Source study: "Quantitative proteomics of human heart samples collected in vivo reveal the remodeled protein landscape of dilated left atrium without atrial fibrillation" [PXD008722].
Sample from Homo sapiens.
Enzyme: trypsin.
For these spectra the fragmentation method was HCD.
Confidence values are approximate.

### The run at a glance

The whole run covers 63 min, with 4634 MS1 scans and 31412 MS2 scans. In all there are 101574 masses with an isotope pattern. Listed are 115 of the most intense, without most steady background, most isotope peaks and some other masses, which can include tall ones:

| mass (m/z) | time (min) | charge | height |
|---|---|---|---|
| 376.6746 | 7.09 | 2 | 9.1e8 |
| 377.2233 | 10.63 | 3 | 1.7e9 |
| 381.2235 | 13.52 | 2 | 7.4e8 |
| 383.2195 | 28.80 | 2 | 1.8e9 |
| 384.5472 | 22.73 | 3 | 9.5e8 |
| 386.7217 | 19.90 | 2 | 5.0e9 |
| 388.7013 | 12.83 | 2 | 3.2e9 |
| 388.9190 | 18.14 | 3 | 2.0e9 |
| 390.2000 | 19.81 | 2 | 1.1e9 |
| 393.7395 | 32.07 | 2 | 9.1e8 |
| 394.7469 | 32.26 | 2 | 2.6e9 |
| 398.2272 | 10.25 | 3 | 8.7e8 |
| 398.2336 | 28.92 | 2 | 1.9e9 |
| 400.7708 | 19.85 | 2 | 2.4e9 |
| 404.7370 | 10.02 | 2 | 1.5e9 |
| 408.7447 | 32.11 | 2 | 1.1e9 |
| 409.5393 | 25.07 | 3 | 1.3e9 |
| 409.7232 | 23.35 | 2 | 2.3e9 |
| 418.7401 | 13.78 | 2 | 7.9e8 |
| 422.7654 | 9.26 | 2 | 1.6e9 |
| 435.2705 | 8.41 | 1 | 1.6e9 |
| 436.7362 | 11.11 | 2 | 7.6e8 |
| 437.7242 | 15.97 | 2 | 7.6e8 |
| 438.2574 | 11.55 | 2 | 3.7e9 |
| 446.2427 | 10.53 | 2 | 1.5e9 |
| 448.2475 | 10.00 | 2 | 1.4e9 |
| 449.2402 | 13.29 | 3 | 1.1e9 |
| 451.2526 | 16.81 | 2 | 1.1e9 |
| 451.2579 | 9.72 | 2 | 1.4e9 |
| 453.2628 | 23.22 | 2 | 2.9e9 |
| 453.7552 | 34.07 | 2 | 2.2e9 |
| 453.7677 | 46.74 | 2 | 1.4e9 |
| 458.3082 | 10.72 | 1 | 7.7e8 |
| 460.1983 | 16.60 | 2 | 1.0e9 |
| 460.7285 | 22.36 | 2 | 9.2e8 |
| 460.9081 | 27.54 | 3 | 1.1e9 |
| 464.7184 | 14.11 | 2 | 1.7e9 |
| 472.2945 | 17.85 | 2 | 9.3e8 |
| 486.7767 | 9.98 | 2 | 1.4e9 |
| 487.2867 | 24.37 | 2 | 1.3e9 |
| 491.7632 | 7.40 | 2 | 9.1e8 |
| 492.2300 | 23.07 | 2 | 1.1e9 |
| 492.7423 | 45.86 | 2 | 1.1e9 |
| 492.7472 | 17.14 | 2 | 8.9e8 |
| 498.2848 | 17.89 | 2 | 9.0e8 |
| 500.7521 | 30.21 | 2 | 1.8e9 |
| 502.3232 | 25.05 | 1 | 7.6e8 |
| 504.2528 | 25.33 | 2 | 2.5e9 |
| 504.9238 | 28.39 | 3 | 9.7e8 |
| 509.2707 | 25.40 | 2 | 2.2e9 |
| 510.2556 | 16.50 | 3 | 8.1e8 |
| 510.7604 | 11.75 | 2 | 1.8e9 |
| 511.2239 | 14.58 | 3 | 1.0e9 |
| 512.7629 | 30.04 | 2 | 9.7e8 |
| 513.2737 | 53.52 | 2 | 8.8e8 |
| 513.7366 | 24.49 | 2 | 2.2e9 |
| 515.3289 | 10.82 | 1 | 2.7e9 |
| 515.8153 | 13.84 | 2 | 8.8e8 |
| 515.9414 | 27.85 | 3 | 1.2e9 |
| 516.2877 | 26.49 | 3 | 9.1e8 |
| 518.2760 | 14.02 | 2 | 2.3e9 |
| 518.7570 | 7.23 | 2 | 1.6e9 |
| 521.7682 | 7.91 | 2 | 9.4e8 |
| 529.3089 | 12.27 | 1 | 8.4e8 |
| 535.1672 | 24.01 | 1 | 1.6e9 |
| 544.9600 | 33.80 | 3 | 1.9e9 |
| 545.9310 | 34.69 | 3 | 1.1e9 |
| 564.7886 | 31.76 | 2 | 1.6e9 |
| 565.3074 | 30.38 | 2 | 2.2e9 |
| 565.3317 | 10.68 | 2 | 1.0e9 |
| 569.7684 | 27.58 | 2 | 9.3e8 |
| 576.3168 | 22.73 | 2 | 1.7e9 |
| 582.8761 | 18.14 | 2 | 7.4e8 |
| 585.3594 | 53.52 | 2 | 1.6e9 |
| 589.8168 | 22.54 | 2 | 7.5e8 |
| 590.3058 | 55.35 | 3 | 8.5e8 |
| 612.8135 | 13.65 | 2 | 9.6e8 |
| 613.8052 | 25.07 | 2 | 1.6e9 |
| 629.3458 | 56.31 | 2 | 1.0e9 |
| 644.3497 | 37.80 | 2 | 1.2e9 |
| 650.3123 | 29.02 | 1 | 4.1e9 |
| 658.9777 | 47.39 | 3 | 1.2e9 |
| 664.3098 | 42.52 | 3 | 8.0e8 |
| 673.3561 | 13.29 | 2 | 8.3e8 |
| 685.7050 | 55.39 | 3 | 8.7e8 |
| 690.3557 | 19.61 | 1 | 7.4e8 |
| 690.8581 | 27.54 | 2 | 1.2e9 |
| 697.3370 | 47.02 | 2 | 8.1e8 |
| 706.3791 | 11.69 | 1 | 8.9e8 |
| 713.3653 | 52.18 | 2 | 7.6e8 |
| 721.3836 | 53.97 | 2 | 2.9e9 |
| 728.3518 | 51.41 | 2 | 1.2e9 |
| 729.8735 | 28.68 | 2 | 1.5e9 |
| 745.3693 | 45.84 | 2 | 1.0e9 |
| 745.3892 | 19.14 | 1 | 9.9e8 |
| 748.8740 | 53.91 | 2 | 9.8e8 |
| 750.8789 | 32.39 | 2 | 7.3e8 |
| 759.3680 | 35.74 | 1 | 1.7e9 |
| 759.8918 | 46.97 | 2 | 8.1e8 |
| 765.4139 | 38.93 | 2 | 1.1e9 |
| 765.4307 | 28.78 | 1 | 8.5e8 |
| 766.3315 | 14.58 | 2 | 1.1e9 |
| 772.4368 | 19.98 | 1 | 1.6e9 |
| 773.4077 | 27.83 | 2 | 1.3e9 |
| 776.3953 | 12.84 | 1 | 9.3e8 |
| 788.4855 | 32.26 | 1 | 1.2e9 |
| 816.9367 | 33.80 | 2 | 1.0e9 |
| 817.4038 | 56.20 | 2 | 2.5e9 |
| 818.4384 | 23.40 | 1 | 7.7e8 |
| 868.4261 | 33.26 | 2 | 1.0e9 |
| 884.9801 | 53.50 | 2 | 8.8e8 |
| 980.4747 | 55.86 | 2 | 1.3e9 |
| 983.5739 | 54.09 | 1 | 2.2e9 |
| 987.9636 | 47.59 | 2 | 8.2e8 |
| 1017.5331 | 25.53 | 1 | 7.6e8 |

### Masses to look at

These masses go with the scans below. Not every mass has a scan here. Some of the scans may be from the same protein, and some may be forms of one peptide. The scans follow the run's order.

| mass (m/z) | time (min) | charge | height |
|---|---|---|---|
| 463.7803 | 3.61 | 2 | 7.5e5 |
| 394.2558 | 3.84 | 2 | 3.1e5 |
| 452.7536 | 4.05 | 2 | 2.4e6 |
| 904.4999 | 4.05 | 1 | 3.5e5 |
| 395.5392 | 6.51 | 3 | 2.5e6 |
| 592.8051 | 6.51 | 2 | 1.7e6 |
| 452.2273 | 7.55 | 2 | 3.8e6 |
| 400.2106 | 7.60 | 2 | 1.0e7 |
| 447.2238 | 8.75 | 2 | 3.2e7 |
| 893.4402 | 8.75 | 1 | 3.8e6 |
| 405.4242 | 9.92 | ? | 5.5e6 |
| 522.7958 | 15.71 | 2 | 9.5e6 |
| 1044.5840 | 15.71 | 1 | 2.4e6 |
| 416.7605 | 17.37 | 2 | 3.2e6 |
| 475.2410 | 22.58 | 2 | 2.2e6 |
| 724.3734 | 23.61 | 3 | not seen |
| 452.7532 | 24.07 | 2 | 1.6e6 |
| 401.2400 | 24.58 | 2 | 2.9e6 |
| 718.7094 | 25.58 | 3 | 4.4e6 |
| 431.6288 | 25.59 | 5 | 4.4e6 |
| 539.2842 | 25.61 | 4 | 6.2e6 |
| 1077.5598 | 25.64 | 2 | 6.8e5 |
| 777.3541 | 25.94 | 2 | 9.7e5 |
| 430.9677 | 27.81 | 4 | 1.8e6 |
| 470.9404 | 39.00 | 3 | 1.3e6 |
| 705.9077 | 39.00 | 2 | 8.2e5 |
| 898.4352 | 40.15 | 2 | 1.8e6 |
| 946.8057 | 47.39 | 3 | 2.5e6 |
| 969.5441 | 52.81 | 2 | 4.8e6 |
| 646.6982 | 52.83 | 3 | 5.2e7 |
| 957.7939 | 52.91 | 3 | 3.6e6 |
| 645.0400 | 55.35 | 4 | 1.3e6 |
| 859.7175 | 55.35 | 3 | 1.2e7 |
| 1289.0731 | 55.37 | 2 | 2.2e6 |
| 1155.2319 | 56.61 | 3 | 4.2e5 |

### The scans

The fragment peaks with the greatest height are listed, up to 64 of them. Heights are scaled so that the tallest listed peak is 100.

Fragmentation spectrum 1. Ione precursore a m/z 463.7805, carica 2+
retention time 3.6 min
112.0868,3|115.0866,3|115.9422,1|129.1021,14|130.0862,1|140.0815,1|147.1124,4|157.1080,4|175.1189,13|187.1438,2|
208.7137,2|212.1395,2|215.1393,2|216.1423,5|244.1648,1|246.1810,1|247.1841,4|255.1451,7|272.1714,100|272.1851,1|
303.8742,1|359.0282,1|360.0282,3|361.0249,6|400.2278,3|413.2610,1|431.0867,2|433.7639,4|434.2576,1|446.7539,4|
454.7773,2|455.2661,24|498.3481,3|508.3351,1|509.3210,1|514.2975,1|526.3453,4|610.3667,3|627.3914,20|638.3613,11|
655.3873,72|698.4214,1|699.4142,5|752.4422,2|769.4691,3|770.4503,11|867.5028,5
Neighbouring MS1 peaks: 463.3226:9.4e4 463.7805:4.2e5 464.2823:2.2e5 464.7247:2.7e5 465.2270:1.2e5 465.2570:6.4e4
Call: RAGKLEPR
Certainty: near certain
From: Myosin-14 (MYH14, Q7Z406)
Fragment assignments: 112.0868: R-NH3 immonium | 157.1080: y1-H2O | 175.1189: y1 | 255.1451: y2-NH3 | 272.1714: y2 | 413.2610: b4 | 454.7773: precursor-H2O++ | 455.2661: precursor-NH3++ | 498.3481: a5 | 508.3351: b5-H2O | 509.3210: b5-NH3 | 514.2975: y4 | 526.3453: b5 | 627.3914: a6 | 638.3613: b6-NH3 | 655.3873: b6 | 699.4142: y6 | 752.4422: b7 | 770.4503: y7

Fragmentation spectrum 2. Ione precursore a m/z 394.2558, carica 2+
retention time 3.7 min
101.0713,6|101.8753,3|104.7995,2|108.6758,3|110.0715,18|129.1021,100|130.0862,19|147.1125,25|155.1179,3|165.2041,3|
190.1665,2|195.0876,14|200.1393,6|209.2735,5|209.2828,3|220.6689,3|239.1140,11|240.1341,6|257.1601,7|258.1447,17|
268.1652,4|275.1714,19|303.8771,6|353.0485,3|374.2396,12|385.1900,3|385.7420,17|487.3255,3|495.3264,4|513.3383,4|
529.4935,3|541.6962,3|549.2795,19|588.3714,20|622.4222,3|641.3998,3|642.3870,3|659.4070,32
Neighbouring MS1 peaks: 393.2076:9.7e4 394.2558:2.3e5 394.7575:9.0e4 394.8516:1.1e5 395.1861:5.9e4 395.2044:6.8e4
Call: KATIVQK
Certainty: near certain
From: Ribosomal protein S6 kinase alpha-5 (RPS6KA5, O75582)
Fragment assignments: 101.0713: Q immonium | 129.1021: y1-H2O | 130.0862: y1-NH3 | 147.1125: y1 | 200.1393: b2 | 257.1601: y2-H2O | 258.1447: y2-NH3 | 275.1714: y2 | 374.2396: y3 | 385.7420: precursor-NH3++ | 487.3255: y4 | 495.3264: b5-H2O | 513.3383: b5 | 588.3714: y5 | 641.3998: b6 | 642.3870: y6-NH3 | 659.4070: y6

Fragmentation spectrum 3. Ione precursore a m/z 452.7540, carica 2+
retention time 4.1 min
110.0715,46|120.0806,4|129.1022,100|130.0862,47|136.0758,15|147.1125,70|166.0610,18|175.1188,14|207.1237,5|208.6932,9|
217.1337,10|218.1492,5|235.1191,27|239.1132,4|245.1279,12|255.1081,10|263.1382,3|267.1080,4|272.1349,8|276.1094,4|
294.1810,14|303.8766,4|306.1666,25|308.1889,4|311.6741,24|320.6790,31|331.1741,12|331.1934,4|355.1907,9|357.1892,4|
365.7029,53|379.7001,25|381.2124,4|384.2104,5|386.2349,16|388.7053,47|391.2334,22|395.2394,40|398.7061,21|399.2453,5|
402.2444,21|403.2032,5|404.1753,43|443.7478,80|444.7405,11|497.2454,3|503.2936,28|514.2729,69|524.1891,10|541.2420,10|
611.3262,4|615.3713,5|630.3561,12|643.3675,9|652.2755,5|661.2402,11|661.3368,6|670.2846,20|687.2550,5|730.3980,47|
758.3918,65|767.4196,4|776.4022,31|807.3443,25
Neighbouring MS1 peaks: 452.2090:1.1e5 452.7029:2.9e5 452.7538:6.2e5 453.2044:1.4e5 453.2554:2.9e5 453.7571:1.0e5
Call: DRNKPFK
Certainty: very likely
From: Peptidyl-prolyl cis-trans isomerase FKBP1A (FKBP1A, P62942) (or a close relative)
Fragment assignments: 120.0806: F immonium | 129.1022: y1-H2O | 130.0862: y1-NH3 | 147.1125: y1 | 255.1081: b2-NH3 | 272.1349: b2 | 294.1810: y2 | 306.1666: b5++ | 379.7001: b6++ | 391.2334: y3 | 395.2394: y6++ | 399.2453: internal-RNK | 443.7478: precursor-H2O++ | 497.2454: b4-NH3 | 514.2729: b4 | 611.3262: b5 | 730.3980: a6 | 758.3918: b6

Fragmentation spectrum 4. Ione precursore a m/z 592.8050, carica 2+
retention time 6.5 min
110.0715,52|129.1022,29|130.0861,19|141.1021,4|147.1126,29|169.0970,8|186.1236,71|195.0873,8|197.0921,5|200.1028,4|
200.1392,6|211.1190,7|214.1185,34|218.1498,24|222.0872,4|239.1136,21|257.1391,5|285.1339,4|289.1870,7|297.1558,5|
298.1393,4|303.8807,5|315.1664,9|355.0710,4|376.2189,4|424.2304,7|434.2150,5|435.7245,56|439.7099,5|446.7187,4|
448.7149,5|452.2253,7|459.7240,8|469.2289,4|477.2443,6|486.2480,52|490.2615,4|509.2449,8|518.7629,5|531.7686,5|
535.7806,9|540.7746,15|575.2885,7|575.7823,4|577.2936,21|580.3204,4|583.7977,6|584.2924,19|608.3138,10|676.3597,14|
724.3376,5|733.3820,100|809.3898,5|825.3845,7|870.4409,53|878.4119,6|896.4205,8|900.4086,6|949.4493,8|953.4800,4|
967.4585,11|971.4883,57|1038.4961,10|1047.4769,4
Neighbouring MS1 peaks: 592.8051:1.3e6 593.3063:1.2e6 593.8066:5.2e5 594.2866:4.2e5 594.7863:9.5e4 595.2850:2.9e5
Call: NVTHGVSNSAAK
Certainty: near certain
From: Intermembrane lipid transfer protein VPS13D (VPS13D, Q5THJ4)
Fragment assignments: 110.0715: H immonium | 129.1022: y1-H2O | 130.0861: y1-NH3 | 147.1126: y1 | 186.1236: a2 | 195.0873: internal-HG | 197.0921: b2-NH3 | 200.1392: y2-H2O | 211.1190: internal-TH-CO | 214.1185: b2 | 218.1498: y2 | 239.1136: internal-TH | 289.1870: y3 | 297.1558: b3-H2O | 298.1393: b3-NH3 | 315.1664: b3 | 376.2189: y4 | 424.2304: a4 | 434.2150: b4-H2O | 435.7245: y9++ | 439.7099: b9-H2O++ | 448.7149: b9++ | 452.2253: b4 | 477.2443: y10-H2O++ | 486.2480: y10++ | 490.2615: y5 | 509.2449: b5 | 535.7806: y11++ | 577.2936: y6 | 580.3204: a6 | 583.7977: precursor-H2O++ | 584.2924: precursor-NH3++ | 608.3138: b6 | 676.3597: y7 | 733.3820: y8 | 809.3898: b8 | 870.4409: y9 | 878.4119: b9-H2O | 896.4205: b9 | 949.4493: b10-H2O | 953.4800: y10-H2O | 967.4585: b10 | 971.4883: y10 | 1038.4961: b11

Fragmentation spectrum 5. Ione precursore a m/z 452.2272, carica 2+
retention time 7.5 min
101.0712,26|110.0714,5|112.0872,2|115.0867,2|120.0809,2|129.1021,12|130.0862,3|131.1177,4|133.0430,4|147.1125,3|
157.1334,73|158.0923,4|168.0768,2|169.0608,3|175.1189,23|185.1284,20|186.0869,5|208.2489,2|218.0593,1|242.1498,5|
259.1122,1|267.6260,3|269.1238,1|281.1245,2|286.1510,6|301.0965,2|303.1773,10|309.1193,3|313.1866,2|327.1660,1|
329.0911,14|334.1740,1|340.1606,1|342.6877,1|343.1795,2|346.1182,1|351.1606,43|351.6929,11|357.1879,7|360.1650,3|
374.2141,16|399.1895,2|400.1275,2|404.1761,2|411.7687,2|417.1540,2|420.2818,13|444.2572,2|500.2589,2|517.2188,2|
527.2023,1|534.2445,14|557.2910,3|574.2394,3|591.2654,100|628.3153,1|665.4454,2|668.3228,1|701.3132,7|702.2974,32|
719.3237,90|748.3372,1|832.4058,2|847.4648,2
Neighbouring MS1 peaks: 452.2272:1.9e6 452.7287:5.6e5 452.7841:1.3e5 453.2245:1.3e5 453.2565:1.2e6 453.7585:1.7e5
Call: ALQGC[Carbamidomethyl]AQR
Certainty: near certain
From: E3 ubiquitin-protein ligase MIB2 (MIB2, Q96AX9)
Fragment assignments: 101.0712: Q immonium | 112.0872: R-NH3 immonium | 133.0430: C(cam) immonium | 157.1334: a2 | 158.0923: y1-NH3 | 175.1189: y1 | 185.1284: b2 | 186.0869: internal-QG | 218.0593: internal-GC[Carbamidomethyl] | 242.1498: internal-LQ | 259.1122: y4-NH3++ | 267.6260: y4++ | 286.1510: y2-NH3 | 303.1773: y2 | 313.1866: b3 | 346.1182: internal-QGC[Carbamidomethyl] | 357.1879: y3-NH3 | 360.1650: y6++ | 374.2141: y3 | 417.1540: internal-QGC[Carbamidomethyl]A | 517.2188: y4-NH3 | 534.2445: y4 | 574.2394: y5-NH3 | 591.2654: y5 | 702.2974: y6-NH3 | 719.3237: y6 | 832.4058: y7

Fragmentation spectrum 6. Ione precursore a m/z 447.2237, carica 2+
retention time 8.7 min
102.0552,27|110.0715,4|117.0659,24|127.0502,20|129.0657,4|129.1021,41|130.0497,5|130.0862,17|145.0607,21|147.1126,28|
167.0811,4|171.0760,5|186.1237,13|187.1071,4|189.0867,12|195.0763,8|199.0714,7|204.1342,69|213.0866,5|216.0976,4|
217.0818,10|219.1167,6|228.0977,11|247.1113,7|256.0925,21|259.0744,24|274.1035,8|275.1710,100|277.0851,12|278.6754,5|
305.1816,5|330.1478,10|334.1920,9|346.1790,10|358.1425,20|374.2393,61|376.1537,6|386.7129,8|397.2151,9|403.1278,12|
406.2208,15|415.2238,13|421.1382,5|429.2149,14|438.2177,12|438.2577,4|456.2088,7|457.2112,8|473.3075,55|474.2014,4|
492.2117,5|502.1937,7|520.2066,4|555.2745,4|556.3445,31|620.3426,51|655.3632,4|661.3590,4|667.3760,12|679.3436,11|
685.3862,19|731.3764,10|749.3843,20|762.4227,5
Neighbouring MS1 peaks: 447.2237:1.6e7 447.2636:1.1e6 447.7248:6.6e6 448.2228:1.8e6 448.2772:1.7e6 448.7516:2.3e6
Call: GSEM[Oxidation]VVAGK
Certainty: near certain
From: Inter-alpha-trypsin inhibitor heavy chain H4 (ITIH4, Q14624)
Fragment assignments: 102.0552: E immonium | 117.0659: a2 | 127.0502: b2-H2O | 129.0657: internal-AG | 129.1021: y1-H2O | 130.0862: y1-NH3 | 145.0607: b2 | 147.1126: y1 | 186.1237: y2-H2O | 187.1071: y2-NH3 | 189.0867: internal-SE-CO | 199.0714: internal-SE-H2O | 204.1342: y2 | 217.0818: internal-SE | 219.1167: internal-M[Oxidation]V-CO | 247.1113: internal-M[Oxidation]V | 256.0925: b3-H2O | 259.0744: internal-EM[Oxidation]-H2O | 274.1035: b3 | 275.1710: y3 | 277.0851: internal-EM[Oxidation] | 346.1790: internal-M[Oxidation]VV | 358.1425: internal-EM[Oxidation]V-H2O | 374.2393: y4 | 376.1537: internal-EM[Oxidation]V | 403.1278: b4-H2O | 415.2238: precursor-CH4SO++ | 421.1382: b4 | 438.2177: precursor-H2O++ | 456.2088: b5-CH4SO | 473.3075: y5 | 492.2117: a5 | 502.1937: b5-H2O | 520.2066: b5 | 555.2745: b6-CH4SO | 556.3445: y6-CH4SO | 620.3426: y6 | 685.3862: y7-CH4SO | 731.3764: y7-H2O | 749.3843: y7

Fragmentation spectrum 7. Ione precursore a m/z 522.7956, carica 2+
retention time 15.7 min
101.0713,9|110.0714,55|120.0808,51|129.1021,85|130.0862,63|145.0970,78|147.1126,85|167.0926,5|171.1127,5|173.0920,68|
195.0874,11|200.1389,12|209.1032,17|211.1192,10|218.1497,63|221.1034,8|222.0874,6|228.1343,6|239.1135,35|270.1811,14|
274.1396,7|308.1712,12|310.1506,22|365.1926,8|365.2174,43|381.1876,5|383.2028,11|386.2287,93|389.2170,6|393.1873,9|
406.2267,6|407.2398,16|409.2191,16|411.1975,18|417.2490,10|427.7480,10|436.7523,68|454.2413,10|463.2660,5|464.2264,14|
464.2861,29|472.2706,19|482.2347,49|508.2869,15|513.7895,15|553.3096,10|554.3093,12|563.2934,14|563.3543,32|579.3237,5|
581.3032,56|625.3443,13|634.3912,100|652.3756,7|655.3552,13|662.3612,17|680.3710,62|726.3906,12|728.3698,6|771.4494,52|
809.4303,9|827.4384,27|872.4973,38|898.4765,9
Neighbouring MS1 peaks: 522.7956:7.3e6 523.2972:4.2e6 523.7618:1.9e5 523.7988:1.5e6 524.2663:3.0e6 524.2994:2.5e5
Call: TATHAVVFAK
Certainty: near certain
From: Peroxisomal acyl-coenzyme A oxidase 3 (ACOX3, O15254)
Fragment assignments: 110.0714: H immonium | 120.0808: F immonium | 129.1021: y1-H2O | 130.0862: y1-NH3 | 145.0970: a2 | 147.1126: y1 | 171.1127: internal-AV | 173.0920: b2 | 200.1389: y2-H2O | 209.1032: internal-HA | 211.1192: internal-TH-CO | 218.1497: y2 | 221.1034: internal-TH-H2O | 239.1135: internal-TH | 270.1811: internal-AVV | 274.1396: b3 | 308.1712: internal-HAV | 310.1506: internal-ATH | 365.2174: y3 | 381.1876: internal-ATHA | 383.2028: a4 | 386.2287: y7++ | 393.1873: b4-H2O | 407.2398: internal-HAVV | 409.2191: internal-THAV | 411.1975: b4 | 417.2490: internal-AVVF | 427.7480: y8-H2O++ | 436.7523: y8++ | 454.2413: a5 | 463.2660: y9-H2O++ | 464.2264: b5-H2O | 464.2861: y4 | 472.2706: y9++ | 482.2347: b5 | 513.7895: precursor-H2O++ | 553.3096: a6 | 563.2934: b6-H2O | 563.3543: y5 | 581.3032: b6 | 634.3912: y6 | 652.3756: a7 | 662.3612: b7-H2O | 680.3710: b7 | 771.4494: y7 | 809.4303: b8-H2O | 827.4384: b8 | 872.4973: y8 | 898.4765: b9

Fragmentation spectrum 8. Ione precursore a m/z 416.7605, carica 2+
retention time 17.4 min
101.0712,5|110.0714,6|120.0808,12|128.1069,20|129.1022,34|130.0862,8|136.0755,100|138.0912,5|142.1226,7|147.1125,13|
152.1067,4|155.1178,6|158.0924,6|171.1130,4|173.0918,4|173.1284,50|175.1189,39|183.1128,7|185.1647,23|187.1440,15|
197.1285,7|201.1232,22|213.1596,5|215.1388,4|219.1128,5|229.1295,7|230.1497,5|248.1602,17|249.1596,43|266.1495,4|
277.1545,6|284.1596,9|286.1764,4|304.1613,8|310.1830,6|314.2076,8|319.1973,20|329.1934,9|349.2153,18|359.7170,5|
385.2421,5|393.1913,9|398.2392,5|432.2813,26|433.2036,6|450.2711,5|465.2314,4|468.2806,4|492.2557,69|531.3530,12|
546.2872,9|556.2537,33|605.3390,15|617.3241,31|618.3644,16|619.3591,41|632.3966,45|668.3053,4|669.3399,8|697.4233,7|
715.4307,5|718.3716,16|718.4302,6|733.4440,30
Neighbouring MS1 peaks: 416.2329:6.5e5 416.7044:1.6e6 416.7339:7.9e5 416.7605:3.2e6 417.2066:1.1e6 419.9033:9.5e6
Call: VTTVLATK
Certainty: near certain
From: Intermembrane lipid transfer protein VPS13D (VPS13D, Q5THJ4)
Fragment assignments: 129.1022: y1-H2O | 130.0862: y1-NH3 | 147.1125: y1 | 173.1284: a2 | 183.1128: b2-H2O | 201.1232: b2 | 230.1497: y2-H2O | 248.1602: y2 | 284.1596: b3-H2O | 286.1764: internal-LAT | 314.2076: internal-TVL | 319.1973: y3 | 385.2421: internal-TVLA | 432.2813: y4 | 531.3530: y5 | 632.3966: y6 | 715.4307: y7-H2O | 733.4440: y7

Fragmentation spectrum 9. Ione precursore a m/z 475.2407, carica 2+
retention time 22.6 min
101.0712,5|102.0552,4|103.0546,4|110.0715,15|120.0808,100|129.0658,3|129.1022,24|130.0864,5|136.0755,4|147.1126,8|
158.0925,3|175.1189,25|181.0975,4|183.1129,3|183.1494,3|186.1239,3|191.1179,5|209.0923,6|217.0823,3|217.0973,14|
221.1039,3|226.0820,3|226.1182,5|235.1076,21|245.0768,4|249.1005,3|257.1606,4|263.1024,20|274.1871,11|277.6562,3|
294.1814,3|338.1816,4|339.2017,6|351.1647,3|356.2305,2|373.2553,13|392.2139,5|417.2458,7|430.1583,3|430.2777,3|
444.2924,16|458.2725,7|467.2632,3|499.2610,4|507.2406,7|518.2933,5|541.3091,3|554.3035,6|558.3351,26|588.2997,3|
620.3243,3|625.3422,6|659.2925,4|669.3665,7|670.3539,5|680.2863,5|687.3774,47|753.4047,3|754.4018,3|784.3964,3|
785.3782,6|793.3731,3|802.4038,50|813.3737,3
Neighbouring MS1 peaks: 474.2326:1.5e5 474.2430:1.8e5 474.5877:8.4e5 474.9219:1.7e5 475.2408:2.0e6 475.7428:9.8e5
Call: FDENAVVR
Certainty: near certain
From: Galectin-9B (LGALS9B, Q3B8N2) (or a close relative)
Fragment assignments: 102.0552: E immonium | 120.0808: F immonium | 158.0925: y1-NH3 | 175.1189: y1 | 217.0823: internal-DE-CO | 235.1076: a2 | 245.0768: internal-DE | 257.1606: y2-NH3 | 263.1024: b2 | 274.1871: y2 | 356.2305: y3-NH3 | 373.2553: y3 | 430.1583: internal-DENA | 444.2924: y4 | 541.3091: y5-NH3 | 558.3351: y5 | 669.3665: y6-H2O | 670.3539: y6-NH3 | 687.3774: y6 | 784.3964: y7-H2O | 785.3782: y7-NH3 | 802.4038: y7

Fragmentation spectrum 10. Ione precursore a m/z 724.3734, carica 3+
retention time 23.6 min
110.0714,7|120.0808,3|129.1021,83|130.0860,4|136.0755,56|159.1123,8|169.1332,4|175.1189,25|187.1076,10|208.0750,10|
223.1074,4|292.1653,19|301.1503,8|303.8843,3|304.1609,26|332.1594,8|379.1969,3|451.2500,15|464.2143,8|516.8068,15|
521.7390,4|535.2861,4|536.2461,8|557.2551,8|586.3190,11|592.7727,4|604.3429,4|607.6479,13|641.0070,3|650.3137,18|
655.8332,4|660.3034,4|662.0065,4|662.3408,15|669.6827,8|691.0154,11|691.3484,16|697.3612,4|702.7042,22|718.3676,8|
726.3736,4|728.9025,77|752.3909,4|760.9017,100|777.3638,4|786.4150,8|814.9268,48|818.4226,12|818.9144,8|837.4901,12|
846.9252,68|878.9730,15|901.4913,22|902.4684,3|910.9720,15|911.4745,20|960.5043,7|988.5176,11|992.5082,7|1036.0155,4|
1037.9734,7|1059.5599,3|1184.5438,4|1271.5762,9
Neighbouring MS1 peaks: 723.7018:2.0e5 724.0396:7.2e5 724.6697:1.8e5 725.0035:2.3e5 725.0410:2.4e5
Call: VSYKGDPIVQHRPM[Oxidation]LEER picked at isotope +1
Certainty: very likely
From: Signal transducer and activator of transcription 3 (STAT3, P40763)
Fragment assignments: 110.0714: H immonium | 136.0755: Y immonium | 159.1123: a2 | 175.1189: y1 | 187.1076: b2 | 292.1653: internal-YK | 301.1503: internal-KGD | 304.1609: y2 | 332.1594: b3-H2O | 379.1969: internal-SYK | 464.2143: internal-YKGD | 535.2861: b5 | 607.6479: y15+++ | 650.3137: b6 | 655.8332: y10++ | 662.0065: y16+++ | 662.3408: y16+++ M+1 | 691.0154: y17+++ | 691.3484: y17+++ M+1 | 702.7042: precursor-CH4SO+++ | 718.3676: precursor-NH3+++ | 726.3736: y6-CH4SO | 728.9025: y12-CH4SO++ | 752.3909: y12-NH3++ | 760.9017: y12++ | 786.4150: y13-CH4SO++ | 814.9268: y14-CH4SO++ | 818.4226: y13++ | 846.9252: y14++ | 878.9730: y15-CH4SO++ | 902.4684: y15-NH3++ | 910.9720: y15++ | 911.4745: y15++ M+1 | 960.5043: y16-CH4SO++ | 992.5082: y16++ | 1036.0155: y17++

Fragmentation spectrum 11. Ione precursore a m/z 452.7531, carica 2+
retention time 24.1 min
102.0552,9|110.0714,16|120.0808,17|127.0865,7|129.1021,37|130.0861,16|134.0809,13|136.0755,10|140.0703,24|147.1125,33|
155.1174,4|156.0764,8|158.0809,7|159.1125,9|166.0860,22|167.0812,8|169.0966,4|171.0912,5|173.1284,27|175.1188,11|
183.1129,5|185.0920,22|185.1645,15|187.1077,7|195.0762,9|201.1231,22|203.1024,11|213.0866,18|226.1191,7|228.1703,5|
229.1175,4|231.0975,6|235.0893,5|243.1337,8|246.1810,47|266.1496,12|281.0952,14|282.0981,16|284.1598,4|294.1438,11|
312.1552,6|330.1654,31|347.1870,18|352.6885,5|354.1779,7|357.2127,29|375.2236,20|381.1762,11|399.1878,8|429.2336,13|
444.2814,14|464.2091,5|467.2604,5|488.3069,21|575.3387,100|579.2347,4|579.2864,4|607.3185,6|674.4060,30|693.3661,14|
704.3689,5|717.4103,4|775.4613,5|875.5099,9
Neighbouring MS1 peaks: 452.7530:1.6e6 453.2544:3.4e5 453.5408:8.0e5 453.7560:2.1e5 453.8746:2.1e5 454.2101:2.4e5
Call: ETVSIEVK
Certainty: near certain
From: Methyl-CpG-binding protein 2 (MECP2, P51608)
Fragment assignments: 102.0552: a1 | 129.1021: y1-H2O | 130.0861: y1-NH3 | 147.1125: y1 | 159.1125: internal-VS-CO | 169.0966: internal-VS-H2O | 173.1284: internal-TV-CO | 183.1129: internal-TV-H2O | 187.1077: internal-VS | 201.1231: internal-TV | 203.1024: a2 | 213.0866: b2-H2O | 228.1703: y2-H2O | 229.1175: internal-EV | 231.0975: b2 | 243.1337: internal-IE | 246.1810: y2 | 312.1552: b3-H2O | 330.1654: b3 | 357.2127: y3-H2O | 375.2236: y3 | 399.1878: b4-H2O | 429.2336: internal-VSIE | 488.3069: y4 | 575.3387: y5 | 674.4060: y6 | 775.4613: y7

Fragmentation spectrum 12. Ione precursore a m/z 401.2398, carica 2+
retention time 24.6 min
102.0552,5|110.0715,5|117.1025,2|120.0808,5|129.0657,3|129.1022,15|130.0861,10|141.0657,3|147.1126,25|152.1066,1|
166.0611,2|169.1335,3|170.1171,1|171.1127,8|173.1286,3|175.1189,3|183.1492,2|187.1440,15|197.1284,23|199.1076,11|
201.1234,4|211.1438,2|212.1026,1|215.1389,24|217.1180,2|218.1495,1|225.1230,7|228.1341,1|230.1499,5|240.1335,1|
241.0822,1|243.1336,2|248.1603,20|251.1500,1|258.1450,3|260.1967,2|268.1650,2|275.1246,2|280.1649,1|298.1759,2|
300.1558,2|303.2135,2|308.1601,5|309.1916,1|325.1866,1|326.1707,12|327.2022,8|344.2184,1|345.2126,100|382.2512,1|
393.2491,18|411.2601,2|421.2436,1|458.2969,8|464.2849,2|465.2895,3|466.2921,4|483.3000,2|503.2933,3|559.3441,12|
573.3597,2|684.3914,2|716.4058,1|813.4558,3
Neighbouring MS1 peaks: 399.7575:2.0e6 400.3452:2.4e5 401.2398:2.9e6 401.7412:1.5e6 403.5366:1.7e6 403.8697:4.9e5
Call: ELTIPTK
Certainty: near certain
From: Brefeldin A-inhibited guanine nucleotide-exchange protein 1 (ARFGEF1, Q9Y6D6)
Fragment assignments: 102.0552: a1 | 129.1022: y1-H2O | 130.0861: y1-NH3 | 147.1126: y1 | 171.1127: internal-PT-CO | 183.1492: internal-IP-CO | 199.1076: internal-PT | 211.1438: internal-IP | 215.1389: a2 | 225.1230: b2-H2O | 230.1499: y2-H2O | 243.1336: b2 | 248.1603: y2 | 326.1707: b3-H2O | 327.2022: y3-H2O | 345.2126: y3 | 458.2969: y4 | 559.3441: y5

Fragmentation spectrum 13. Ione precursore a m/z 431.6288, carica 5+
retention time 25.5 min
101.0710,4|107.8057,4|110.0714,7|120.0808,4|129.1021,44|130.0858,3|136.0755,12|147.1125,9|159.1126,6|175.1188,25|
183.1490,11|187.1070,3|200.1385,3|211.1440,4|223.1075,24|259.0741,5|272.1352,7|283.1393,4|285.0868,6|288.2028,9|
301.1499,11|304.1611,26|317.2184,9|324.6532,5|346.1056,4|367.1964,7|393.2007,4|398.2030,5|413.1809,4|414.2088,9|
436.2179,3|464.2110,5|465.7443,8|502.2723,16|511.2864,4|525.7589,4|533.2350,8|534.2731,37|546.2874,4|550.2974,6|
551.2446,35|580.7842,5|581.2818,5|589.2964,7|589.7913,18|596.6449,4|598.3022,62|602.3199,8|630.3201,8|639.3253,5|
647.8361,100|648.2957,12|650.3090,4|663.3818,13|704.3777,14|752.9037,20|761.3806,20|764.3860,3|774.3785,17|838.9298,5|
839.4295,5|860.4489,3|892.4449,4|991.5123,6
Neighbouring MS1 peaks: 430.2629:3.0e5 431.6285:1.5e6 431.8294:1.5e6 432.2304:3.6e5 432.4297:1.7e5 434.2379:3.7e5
Call: VSYKGDPIVQHRPMLEER
Certainty: near certain
From: Signal transducer and activator of transcription 3 (STAT3, P40763)
Fragment assignments: 101.0710: Q immonium | 110.0714: H immonium | 136.0755: Y immonium | 159.1126: a2 | 175.1188: y1 | 183.1490: internal-PI-CO | 187.1070: b2 | 211.1440: internal-PI | 301.1499: internal-KGD | 304.1611: y2 | 398.2030: internal-KGDP | 436.2179: internal-SYKG | 464.2110: internal-YKGD | 465.7443: y7++ | 502.2723: y12+++ | 525.7589: y8-NH3++ | 534.2731: y8++ | 546.2874: y4 | 589.2964: y9-H2O++ | 589.7913: y9-NH3++ | 598.3022: y9++ | 602.3199: y15+++ | 639.3253: y10-NH3++ | 647.8361: y10++ | 650.3090: b6 | 704.3777: y11++ | 752.9037: y12++ | 774.3785: y6 | 838.9298: y14++ | 839.4295: y14++ M+1 | 860.4489: b8

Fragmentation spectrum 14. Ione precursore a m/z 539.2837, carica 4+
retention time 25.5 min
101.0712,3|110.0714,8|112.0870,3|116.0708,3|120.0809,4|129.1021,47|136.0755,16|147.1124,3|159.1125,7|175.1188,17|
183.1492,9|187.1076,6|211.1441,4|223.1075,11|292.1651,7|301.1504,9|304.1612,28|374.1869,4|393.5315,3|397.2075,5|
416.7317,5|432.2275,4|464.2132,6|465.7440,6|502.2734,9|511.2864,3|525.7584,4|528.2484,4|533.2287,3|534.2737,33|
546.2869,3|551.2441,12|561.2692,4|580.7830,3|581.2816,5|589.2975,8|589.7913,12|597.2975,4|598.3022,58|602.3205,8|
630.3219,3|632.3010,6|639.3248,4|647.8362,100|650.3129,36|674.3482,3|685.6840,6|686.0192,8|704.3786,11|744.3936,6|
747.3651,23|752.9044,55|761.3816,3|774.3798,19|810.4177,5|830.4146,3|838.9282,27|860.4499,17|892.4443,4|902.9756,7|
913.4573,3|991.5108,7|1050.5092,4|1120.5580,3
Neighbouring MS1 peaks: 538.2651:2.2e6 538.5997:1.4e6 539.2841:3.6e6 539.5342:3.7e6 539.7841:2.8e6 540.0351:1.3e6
The same neutral mass as scan 13, at another charge and at about the same time. Recurring here: that scan's y8++, y9++, y10++, y11++, y12++, y12+++, y14++ and y15+++.
Call: VSYKGDPIVQHRPMLEER
Certainty: near certain
From: Signal transducer and activator of transcription 3 (STAT3, P40763)
Fragment assignments: 101.0712: Q immonium | 110.0714: H immonium | 112.0870: R-NH3 immonium | 136.0755: Y immonium | 159.1125: a2 | 175.1188: y1 | 183.1492: internal-PI-CO | 187.1076: b2 | 211.1441: internal-PI | 292.1651: internal-YK | 301.1504: internal-KGD | 304.1612: y2 | 374.1869: b7++ | 432.2275: y10+++ | 464.2132: internal-YKGD | 465.7440: y7++ | 502.2734: y12+++ | 525.7584: y8-NH3++ | 534.2737: y8++ | 546.2869: y4 | 589.2975: y9-H2O++ | 589.7913: y9-NH3++ | 598.3022: y9++ | 602.3205: y15+++ | 632.3010: b6-H2O | 639.3248: y10-NH3++ | 647.8362: y10++ | 650.3129: b6 | 685.6840: y17+++ | 686.0192: y17+++ M+1 | 704.3786: y11++ | 744.3936: y12-NH3++ | 747.3651: b7 | 752.9044: y12++ | 774.3798: y6 | 810.4177: y13++ | 830.4146: y14-NH3++ | 838.9282: y14++ | 860.4499: b8 | 902.9756: y15++ | 913.4573: y7-NH3 | 1050.5092: y8-NH3

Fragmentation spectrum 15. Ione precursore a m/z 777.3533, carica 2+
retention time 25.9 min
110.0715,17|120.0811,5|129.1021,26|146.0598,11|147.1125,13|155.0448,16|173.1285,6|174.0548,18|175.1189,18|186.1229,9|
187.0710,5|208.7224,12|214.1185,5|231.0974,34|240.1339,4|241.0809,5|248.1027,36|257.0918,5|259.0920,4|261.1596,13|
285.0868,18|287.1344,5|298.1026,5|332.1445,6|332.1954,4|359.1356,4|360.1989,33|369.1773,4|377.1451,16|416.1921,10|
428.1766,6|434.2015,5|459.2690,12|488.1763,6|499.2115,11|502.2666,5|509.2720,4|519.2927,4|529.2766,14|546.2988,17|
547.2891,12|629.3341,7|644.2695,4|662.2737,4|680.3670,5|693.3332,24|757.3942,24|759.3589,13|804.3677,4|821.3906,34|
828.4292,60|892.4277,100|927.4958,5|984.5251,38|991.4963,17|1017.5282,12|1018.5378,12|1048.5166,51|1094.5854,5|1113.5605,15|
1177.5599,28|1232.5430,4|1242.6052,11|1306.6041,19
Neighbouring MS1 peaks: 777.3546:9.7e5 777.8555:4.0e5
Call: GW[Trp->Kynurenin]EEGVAQM[Oxidation]SVGQR
Certainty: very likely
From: Peptidyl-prolyl cis-trans isomerase FKBP1A (FKBP1A, P62942)
Fragment assignments: 175.1189: y1 | 187.0710: internal-EG | 231.0974: internal-EE-CO | 241.0809: internal-EE-H2O | 248.1027: b2 | 259.0920: internal-EE | 359.1356: b3-H2O | 360.1989: y3 | 377.1451: b3 | 459.2690: y4 | 488.1763: b4-H2O | 529.2766: y5-NH3 | 546.2988: y5 | 629.3341: y6-CH4SO | 644.2695: b6-H2O | 662.2737: b6 | 693.3332: y6 | 757.3942: y7-CH4SO | 804.3677: y7-NH3 | 821.3906: y7 | 828.4292: y8-CH4SO | 892.4277: y8 | 927.4958: y9-CH4SO | 984.5251: y10-CH4SO | 991.4963: y9 | 1048.5166: y10 | 1113.5605: y11-CH4SO | 1177.5599: y11 | 1242.6052: y12-CH4SO | 1306.6041: y12

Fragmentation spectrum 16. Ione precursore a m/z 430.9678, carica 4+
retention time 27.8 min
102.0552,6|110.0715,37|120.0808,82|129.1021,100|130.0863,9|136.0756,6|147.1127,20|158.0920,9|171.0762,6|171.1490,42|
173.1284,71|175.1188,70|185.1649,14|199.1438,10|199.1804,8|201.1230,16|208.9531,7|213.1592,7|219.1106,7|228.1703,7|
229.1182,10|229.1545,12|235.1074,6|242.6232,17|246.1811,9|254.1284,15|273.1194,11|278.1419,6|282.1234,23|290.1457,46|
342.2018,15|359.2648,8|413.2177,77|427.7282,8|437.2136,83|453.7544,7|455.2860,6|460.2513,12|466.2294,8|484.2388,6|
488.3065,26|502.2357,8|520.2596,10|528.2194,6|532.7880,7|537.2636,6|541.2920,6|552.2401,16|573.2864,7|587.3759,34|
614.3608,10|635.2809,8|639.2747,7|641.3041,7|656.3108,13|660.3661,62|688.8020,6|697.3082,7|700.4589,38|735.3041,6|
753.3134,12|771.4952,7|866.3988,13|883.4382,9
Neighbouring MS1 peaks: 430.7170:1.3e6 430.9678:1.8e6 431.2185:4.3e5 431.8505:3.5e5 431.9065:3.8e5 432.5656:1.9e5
Call: VVKNFEHLNSDFDR picked at isotope +1
Certainty: near certain
From: NADP-dependent malic enzyme (ME1, P48163)
Fragment assignments: 102.0552: E immonium | 110.0715: H immonium | 120.0808: F immonium | 158.0920: y1-NH3 | 171.1490: a2 | 175.1188: y1 | 199.1438: b2 | 219.1106: y3++ | 273.1194: y2-NH3 | 290.1457: y2 | 427.7282: b7++ | 437.2136: y3 | 502.2357: y8++ | 528.2194: internal-NFEH | 541.2920: b9++ | 552.2401: y4 | 639.2747: y5 | 688.8020: y11-NH3++ | 697.3082: y11++ | 735.3041: y6-H2O | 753.3134: y6 | 866.3988: y7

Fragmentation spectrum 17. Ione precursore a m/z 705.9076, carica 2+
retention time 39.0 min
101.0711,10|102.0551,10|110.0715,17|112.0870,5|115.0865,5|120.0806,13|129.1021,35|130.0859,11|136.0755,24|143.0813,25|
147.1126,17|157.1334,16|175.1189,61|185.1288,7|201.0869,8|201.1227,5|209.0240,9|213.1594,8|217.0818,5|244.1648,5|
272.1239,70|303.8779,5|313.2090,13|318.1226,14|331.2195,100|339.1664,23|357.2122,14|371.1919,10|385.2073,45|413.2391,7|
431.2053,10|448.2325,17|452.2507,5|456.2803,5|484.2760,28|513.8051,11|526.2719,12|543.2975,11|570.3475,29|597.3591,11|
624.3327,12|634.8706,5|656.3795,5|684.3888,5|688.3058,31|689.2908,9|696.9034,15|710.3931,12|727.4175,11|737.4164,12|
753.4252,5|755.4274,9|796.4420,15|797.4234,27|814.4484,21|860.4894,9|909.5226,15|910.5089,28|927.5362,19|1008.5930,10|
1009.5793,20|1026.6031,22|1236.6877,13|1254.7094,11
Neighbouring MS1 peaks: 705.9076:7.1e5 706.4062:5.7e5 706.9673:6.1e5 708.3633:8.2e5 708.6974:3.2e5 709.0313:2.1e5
Call: AAEIVLSALPDRR
Certainty: near certain
From: Protein prune homolog 2 (PRUNE2, Q8WUY3)
Fragment assignments: 102.0551: E immonium | 112.0870: R-NH3 immonium | 115.0865: a2 | 143.0813: b2 | 157.1334: internal-AL-CO | 175.1189: y1 | 185.1288: internal-AL | 201.0869: internal-AE | 201.1227: internal-LS | 213.1594: internal-IV | 272.1239: b3 | 313.2090: y2-H2O | 331.2195: y2 | 357.2122: a4 | 385.2073: b4 | 413.2391: internal-AEIV | 456.2803: a5 | 484.2760: b5 | 513.8051: y9++ | 526.2719: y4-NH3 | 543.2975: y4 | 570.3475: y10++ | 597.3591: b6 | 634.8706: y11++ | 656.3795: y5 | 684.3888: b7 | 696.9034: precursor-H2O++ | 710.3931: y6-NH3 | 727.4175: y6 | 737.4164: b8-H2O | 755.4274: b8 | 796.4420: y7-H2O | 797.4234: y7-NH3 | 814.4484: y7 | 909.5226: y8-H2O | 910.5089: y8-NH3 | 927.5362: y8 | 1008.5930: y9-H2O | 1009.5793: y9-NH3 | 1026.6031: y9 | 1236.6877: b12

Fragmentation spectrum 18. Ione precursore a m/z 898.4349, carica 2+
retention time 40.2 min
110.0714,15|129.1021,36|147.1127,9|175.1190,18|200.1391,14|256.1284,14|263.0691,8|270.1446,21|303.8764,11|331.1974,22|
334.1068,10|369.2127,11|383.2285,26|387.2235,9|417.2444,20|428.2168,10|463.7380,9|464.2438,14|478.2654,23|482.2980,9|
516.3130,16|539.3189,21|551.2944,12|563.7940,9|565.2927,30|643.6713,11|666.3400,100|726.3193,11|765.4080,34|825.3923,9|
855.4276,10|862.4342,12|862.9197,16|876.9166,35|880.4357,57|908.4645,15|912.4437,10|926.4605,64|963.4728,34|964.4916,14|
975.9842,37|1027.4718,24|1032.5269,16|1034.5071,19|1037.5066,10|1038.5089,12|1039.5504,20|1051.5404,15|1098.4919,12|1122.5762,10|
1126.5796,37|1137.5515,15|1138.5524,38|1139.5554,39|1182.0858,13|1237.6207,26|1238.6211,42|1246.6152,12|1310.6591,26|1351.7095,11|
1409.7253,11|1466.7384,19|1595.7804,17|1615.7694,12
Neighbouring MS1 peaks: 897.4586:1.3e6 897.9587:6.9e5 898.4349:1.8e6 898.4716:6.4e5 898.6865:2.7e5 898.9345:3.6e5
Call: no peptide assigned

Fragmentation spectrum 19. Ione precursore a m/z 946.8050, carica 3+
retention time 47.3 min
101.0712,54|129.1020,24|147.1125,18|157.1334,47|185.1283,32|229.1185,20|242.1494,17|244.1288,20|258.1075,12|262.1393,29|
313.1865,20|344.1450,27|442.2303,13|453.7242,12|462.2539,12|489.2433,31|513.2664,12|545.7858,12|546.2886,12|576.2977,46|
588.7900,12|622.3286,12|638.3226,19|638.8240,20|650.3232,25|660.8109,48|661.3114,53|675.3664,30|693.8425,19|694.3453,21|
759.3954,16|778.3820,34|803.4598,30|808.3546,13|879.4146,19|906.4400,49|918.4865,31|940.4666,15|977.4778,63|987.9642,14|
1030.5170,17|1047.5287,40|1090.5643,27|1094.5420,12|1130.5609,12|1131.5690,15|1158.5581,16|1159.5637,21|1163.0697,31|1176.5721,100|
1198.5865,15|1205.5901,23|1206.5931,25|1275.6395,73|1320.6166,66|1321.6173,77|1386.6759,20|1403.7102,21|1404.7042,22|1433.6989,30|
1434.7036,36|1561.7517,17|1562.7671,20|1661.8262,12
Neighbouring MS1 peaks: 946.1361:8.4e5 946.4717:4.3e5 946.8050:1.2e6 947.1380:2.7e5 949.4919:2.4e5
Call: ALQEAHQQTLDDLQAEEDKVNTLTK
Certainty: very likely
From: Myosin-1 (MYH1, P12882) (or a close relative)
Fragment assignments: 101.0712: Q immonium | 129.1020: y1-H2O | 147.1125: y1 | 157.1334: a2 | 185.1283: b2 | 313.1865: b3 | 442.2303: b4 | 453.7242: b8++ | 513.2664: b5 | 622.3286: a6 | 650.3232: b6 | 778.3820: b7 | 906.4400: b8

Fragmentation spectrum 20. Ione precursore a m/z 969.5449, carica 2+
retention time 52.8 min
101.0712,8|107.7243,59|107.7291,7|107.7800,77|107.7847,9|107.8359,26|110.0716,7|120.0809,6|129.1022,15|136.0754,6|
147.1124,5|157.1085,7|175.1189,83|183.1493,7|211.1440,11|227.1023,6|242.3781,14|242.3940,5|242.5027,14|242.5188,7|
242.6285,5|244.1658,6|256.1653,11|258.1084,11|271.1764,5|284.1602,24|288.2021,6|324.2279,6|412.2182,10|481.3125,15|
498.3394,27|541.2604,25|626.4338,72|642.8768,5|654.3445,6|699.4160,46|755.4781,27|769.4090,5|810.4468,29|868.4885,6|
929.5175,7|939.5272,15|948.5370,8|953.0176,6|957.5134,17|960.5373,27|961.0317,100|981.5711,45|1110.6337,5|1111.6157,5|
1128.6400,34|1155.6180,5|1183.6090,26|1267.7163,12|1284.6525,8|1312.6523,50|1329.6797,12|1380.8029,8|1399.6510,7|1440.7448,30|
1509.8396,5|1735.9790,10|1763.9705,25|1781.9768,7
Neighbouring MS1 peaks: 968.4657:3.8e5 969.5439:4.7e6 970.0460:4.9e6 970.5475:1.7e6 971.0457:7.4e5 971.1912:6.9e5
Call: [Acetyl]-AGLQELRFPEEKPLLR
Certainty: near certain
From: Isoform 3 of Protein NDRG4 (NDRG4, Q9ULP0-3) (or a close relative)
Fragment assignments: 101.0712: Q immonium | 120.0809: F immonium | 157.1085: y1-H2O | 175.1189: y1 | 183.1493: internal-PL-CO | 211.1440: internal-PL | 227.1023: internal-PE | 256.1653: a3 | 258.1084: internal-QE | 271.1764: y2-NH3 | 284.1602: b3 | 288.2021: y2 | 324.2279: internal-PLL | 412.2182: b4 | 481.3125: y4-NH3 | 498.3394: y4 | 541.2604: b5 | 626.4338: y5 | 642.8768: y10++ | 654.3445: b6 | 699.4160: y11++ | 755.4781: y6 | 769.4090: b13++ | 810.4468: b7 | 929.5175: a8 | 957.5134: b8 | 960.5373: precursor-H2O++ | 961.0317: precursor-NH3++ | 981.5711: y8 | 1110.6337: y9-H2O | 1111.6157: y9-NH3 | 1128.6400: y9 | 1155.6180: a10 | 1183.6090: b10 | 1267.7163: y10-NH3 | 1284.6525: a11 | 1312.6523: b11 | 1380.8029: y11-NH3 | 1440.7448: b12 | 1509.8396: y12-NH3 | 1735.9790: a15 | 1763.9705: b15

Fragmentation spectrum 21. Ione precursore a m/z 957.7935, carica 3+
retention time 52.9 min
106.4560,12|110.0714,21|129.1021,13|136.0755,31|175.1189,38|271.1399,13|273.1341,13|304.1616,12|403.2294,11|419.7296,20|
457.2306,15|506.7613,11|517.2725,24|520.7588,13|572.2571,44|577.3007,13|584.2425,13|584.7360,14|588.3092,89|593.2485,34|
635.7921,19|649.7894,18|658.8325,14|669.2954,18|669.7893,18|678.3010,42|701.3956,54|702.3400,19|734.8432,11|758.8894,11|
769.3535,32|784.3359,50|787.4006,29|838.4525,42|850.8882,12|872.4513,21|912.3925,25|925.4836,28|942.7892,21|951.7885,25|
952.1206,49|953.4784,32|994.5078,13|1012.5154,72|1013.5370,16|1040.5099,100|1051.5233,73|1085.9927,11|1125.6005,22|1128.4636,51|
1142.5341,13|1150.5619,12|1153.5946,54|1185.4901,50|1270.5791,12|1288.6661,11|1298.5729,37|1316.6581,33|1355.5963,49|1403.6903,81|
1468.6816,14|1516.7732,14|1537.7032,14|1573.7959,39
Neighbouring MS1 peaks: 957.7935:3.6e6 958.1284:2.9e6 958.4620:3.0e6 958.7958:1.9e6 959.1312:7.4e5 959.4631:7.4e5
Call: NWRDPDQTDGLGLSYLS[Formyl]SHIANVER
Certainty: toss-up
Could also be: NWRDPDQTDGLGLSYLSS[Formyl]HIANVER (toss-up)
From: Gelsolin (GSN, P06396)
Fragment assignments under the best match: 110.0714: H immonium | 136.0755: Y immonium | 175.1189: y1 | 273.1341: a2 | 304.1616: y2 | 403.2294: y3 | 419.7296: y7++ | 457.2306: b3 | 517.2725: y4 | 520.7588: y9++ | 572.2571: b4 | 577.3007: y10++ | 584.2425: b10-H2O++ | 584.7360: b10-NH3++ | 588.3092: y5 | 593.2485: b10++ | 649.7894: b11++ | 658.8325: y11++ | 669.2954: b12-H2O++ | 669.7893: b12-NH3++ | 678.3010: b12++ | 701.3956: y6 | 734.8432: b13++ | 758.8894: y13++ | 769.3535: b14-H2O++ | 784.3359: b6 | 787.4006: y14++ | 838.4525: y7 | 850.8882: b15-H2O++ | 872.4513: y16++ | 912.3925: b7 | 925.4836: y8 | 951.7885: precursor-H2O+++ | 952.1206: precursor-NH3+++ | 1040.5099: y9 | 1085.9927: b19++ | 1128.4636: b9 | 1142.5341: b20++ | 1150.5619: y21++ | 1153.5946: y10 | 1185.4901: b10 | 1270.5791: a11 | 1298.5729: b11 | 1316.6581: y11 | 1355.5963: b12 | 1403.6903: y12 | 1468.6816: b13 | 1516.7732: y13 | 1537.7032: b14-H2O | 1573.7959: y14

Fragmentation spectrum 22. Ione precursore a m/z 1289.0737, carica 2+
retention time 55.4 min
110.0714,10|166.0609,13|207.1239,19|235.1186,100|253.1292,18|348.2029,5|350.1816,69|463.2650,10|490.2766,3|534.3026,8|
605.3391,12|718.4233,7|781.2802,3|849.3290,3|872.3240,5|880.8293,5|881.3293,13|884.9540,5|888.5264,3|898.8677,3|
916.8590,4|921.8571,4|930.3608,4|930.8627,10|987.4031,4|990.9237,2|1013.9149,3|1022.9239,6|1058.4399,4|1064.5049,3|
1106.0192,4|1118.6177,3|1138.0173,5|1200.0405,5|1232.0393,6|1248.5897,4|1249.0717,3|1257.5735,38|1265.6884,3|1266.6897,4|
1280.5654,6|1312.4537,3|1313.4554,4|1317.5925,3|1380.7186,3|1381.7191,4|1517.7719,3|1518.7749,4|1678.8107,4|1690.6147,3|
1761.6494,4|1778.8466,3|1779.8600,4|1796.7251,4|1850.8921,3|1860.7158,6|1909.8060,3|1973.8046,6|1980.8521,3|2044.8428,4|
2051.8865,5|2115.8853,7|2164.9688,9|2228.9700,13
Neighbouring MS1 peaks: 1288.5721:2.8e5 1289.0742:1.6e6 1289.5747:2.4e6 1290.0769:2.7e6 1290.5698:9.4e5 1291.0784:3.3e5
Call: TSDM[Oxidation]GGYATC[Carbamidomethyl]HDFTEAVIAALPHP
Certainty: near certain
From: Isoform A of Isocitrate dehydrogenase [NAD] subunit beta, mitochondrial (IDH3B, O43837-2)
Fragment assignments: 110.0714: H immonium | 235.1186: y2-H2O | 253.1292: y2 | 348.2029: internal-LPH | 350.1816: y3 | 463.2650: y4 | 534.3026: y5 | 605.3391: y6 | 718.4233: y7 | 781.2802: b8-H2O | 880.8293: b16++ | 888.5264: y9 | 930.3608: b17++ | 1118.6177: y11 | 1265.6884: y12 | 1266.6897: y12 M+1 | 1280.5654: precursor-NH3++ | 1312.4537: b12 | 1313.4554: b12 M+1 | 1380.7186: y13 | 1381.7191: y13 M+1 | 1517.7719: y14 | 1518.7749: y14 M+1 | 1778.8466: y16 | 1779.8600: y16 M+1

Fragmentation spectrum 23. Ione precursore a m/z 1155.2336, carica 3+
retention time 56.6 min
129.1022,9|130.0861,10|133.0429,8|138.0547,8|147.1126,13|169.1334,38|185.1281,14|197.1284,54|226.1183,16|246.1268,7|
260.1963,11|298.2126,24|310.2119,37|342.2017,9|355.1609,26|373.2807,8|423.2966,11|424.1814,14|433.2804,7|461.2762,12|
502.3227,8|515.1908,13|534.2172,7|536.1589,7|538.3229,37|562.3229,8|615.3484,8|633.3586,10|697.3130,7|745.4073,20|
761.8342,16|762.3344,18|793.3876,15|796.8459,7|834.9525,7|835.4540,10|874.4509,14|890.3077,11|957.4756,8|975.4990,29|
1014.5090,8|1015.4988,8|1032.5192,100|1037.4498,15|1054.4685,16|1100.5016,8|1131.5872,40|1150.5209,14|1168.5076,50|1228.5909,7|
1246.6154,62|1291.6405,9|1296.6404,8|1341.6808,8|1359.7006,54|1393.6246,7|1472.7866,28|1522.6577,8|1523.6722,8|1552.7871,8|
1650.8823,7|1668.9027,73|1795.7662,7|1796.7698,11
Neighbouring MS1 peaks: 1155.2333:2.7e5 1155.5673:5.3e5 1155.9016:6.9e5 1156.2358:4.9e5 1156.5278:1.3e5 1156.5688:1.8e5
Call: LALYTAC[Carbamidomethyl]GGM[Oxidation]NPQEC[Carbamidomethyl]LPVILDVGTENEELLK
Certainty: near certain
From: NADP-dependent malic enzyme (ME1, P48163)
Fragment assignments: 129.1022: y1-H2O | 130.0861: y1-NH3 | 133.0429: C(cam) immonium | 147.1126: y1 | 169.1334: internal-PV-CO | 185.1281: b2 | 197.1284: internal-PV | 226.1183: internal-PQ | 260.1963: y2 | 298.2126: b3 | 310.2119: internal-LPV | 342.2017: internal-ILD | 355.1609: internal-PQE | 373.2807: y3 | 423.2966: internal-LPVI | 433.2804: a4 | 461.2762: b4 | 502.3227: y4 | 515.1908: internal-PQEC[Carbamidomethyl] | 538.3229: internal-PVILD | 562.3229: b5 | 615.3484: b6-H2O | 633.3586: b6 | 745.4073: y6 | 793.3876: b7 | 834.9525: y15++ | 835.4540: y15++ M+1 | 874.4509: y7 | 975.4990: y8 | 1014.5090: y9-H2O | 1015.4988: y9-NH3 | 1032.5192: y9 | 1054.4685: b10 | 1131.5872: y10 | 1168.5076: b11 | 1246.6154: y11 | 1341.6808: y12-H2O | 1359.7006: y12 | 1393.6246: b13 | 1472.7866: y13 | 1522.6577: b14 | 1523.6722: b14 M+1 | 1650.8823: y15-H2O | 1668.9027: y15 | 1795.7662: b16 | 1796.7698: b16 M+1

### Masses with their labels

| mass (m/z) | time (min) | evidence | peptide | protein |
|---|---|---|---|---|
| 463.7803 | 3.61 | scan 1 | RAGKLEPR | MYH14 |
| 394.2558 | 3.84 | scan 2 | KATIVQK | RPS6KA5 |
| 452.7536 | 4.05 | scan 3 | DRNKPFK | FKBP1A (or a close relative) |
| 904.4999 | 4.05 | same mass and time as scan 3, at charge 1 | DRNKPFK | FKBP1A (or a close relative) |
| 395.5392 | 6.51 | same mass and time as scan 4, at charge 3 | NVTHGVSNSAAK | VPS13D |
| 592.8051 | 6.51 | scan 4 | NVTHGVSNSAAK | VPS13D |
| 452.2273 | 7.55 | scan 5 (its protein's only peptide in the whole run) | ALQGC[Carbamidomethyl]AQR | MIB2 (rests on one peptide) |
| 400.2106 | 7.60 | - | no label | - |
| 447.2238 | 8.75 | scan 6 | GSEM[Oxidation]VVAGK | ITIH4 |
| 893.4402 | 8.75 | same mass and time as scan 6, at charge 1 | GSEM[Oxidation]VVAGK | ITIH4 |
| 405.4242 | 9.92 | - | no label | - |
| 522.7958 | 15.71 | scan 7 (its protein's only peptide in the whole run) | TATHAVVFAK | ACOX3 (rests on one peptide) |
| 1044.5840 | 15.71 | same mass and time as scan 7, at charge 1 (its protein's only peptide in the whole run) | TATHAVVFAK | ACOX3 (rests on one peptide) |
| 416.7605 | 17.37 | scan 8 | VTTVLATK | VPS13D |
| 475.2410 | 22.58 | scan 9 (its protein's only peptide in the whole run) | FDENAVVR | LGALS9B (or a close relative) (rests on one peptide) |
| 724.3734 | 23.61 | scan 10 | VSYKGDPIVQHRPM[Oxidation]LEER picked at isotope +1 | STAT3 |
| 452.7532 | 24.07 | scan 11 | ETVSIEVK | MECP2 |
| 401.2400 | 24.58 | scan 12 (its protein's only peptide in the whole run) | ELTIPTK | ARFGEF1 (rests on one peptide) |
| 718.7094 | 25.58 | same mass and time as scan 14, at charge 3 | VSYKGDPIVQHRPMLEER | STAT3 |
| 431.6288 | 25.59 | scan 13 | VSYKGDPIVQHRPMLEER | STAT3 |
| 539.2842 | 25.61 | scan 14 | VSYKGDPIVQHRPMLEER | STAT3 |
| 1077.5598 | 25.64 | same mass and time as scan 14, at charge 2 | VSYKGDPIVQHRPMLEER | STAT3 |
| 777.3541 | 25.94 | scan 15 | GW[Trp->Kynurenin]EEGVAQM[Oxidation]SVGQR | FKBP1A |
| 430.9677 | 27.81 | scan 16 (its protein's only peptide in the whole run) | VVKNFEHLNSDFDR picked at isotope +1 | ME1 (rests on one peptide) |
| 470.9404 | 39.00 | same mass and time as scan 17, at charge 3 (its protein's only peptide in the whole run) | AAEIVLSALPDRR | PRUNE2 (rests on one peptide) |
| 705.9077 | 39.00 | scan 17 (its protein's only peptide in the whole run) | AAEIVLSALPDRR | PRUNE2 (rests on one peptide) |
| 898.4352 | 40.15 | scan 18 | no label | - |
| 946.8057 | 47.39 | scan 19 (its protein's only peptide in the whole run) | ALQEAHQQTLDDLQAEEDKVNTLTK | MYH1 (or a close relative) (rests on one peptide) |
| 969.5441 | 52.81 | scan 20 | [Acetyl]-AGLQELRFPEEKPLLR | NDRG4 (or a close relative) |
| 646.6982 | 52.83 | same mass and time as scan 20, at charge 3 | [Acetyl]-AGLQELRFPEEKPLLR | NDRG4 (or a close relative) |
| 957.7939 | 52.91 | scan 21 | NWRDPDQTDGLGLSYLS[Formyl]SHIANVER (site uncertain) | GSN |
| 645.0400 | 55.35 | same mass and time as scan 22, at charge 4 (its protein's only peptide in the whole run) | TSDM[Oxidation]GGYATC[Carbamidomethyl]HDFTEAVIAALPHP | IDH3B (rests on one peptide) |
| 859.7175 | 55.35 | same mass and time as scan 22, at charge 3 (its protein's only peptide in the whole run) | TSDM[Oxidation]GGYATC[Carbamidomethyl]HDFTEAVIAALPHP | IDH3B (rests on one peptide) |
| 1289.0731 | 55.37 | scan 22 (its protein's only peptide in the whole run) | TSDM[Oxidation]GGYATC[Carbamidomethyl]HDFTEAVIAALPHP | IDH3B (rests on one peptide) |
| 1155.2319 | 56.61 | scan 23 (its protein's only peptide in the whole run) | LALYTAC[Carbamidomethyl]GGM[Oxidation]NPQEC[Carbamidomethyl]LPVILDVGTENEELLK | ME1 (rests on one peptide) |

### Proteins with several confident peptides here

- Scans 3 and 15: 2 peptides of Peptidyl-prolyl cis-trans isomerase FKBP1A (FKBP1A, P62942). These scans cover residues 42-48 and 59-72 of its 108 residues. 1 of the peptides could also come from a close relative.
- Scans 4 and 8: 2 peptides of Intermembrane lipid transfer protein VPS13D (VPS13D, Q5THJ4). These scans cover residues 1325-1332 and 4100-4111 of its 4388 residues.
- Scans 16 and 23: 2 peptides of NADP-dependent malic enzyme (ME1, P48163). These scans cover residues 58-71 and 174-204 of its 572 residues.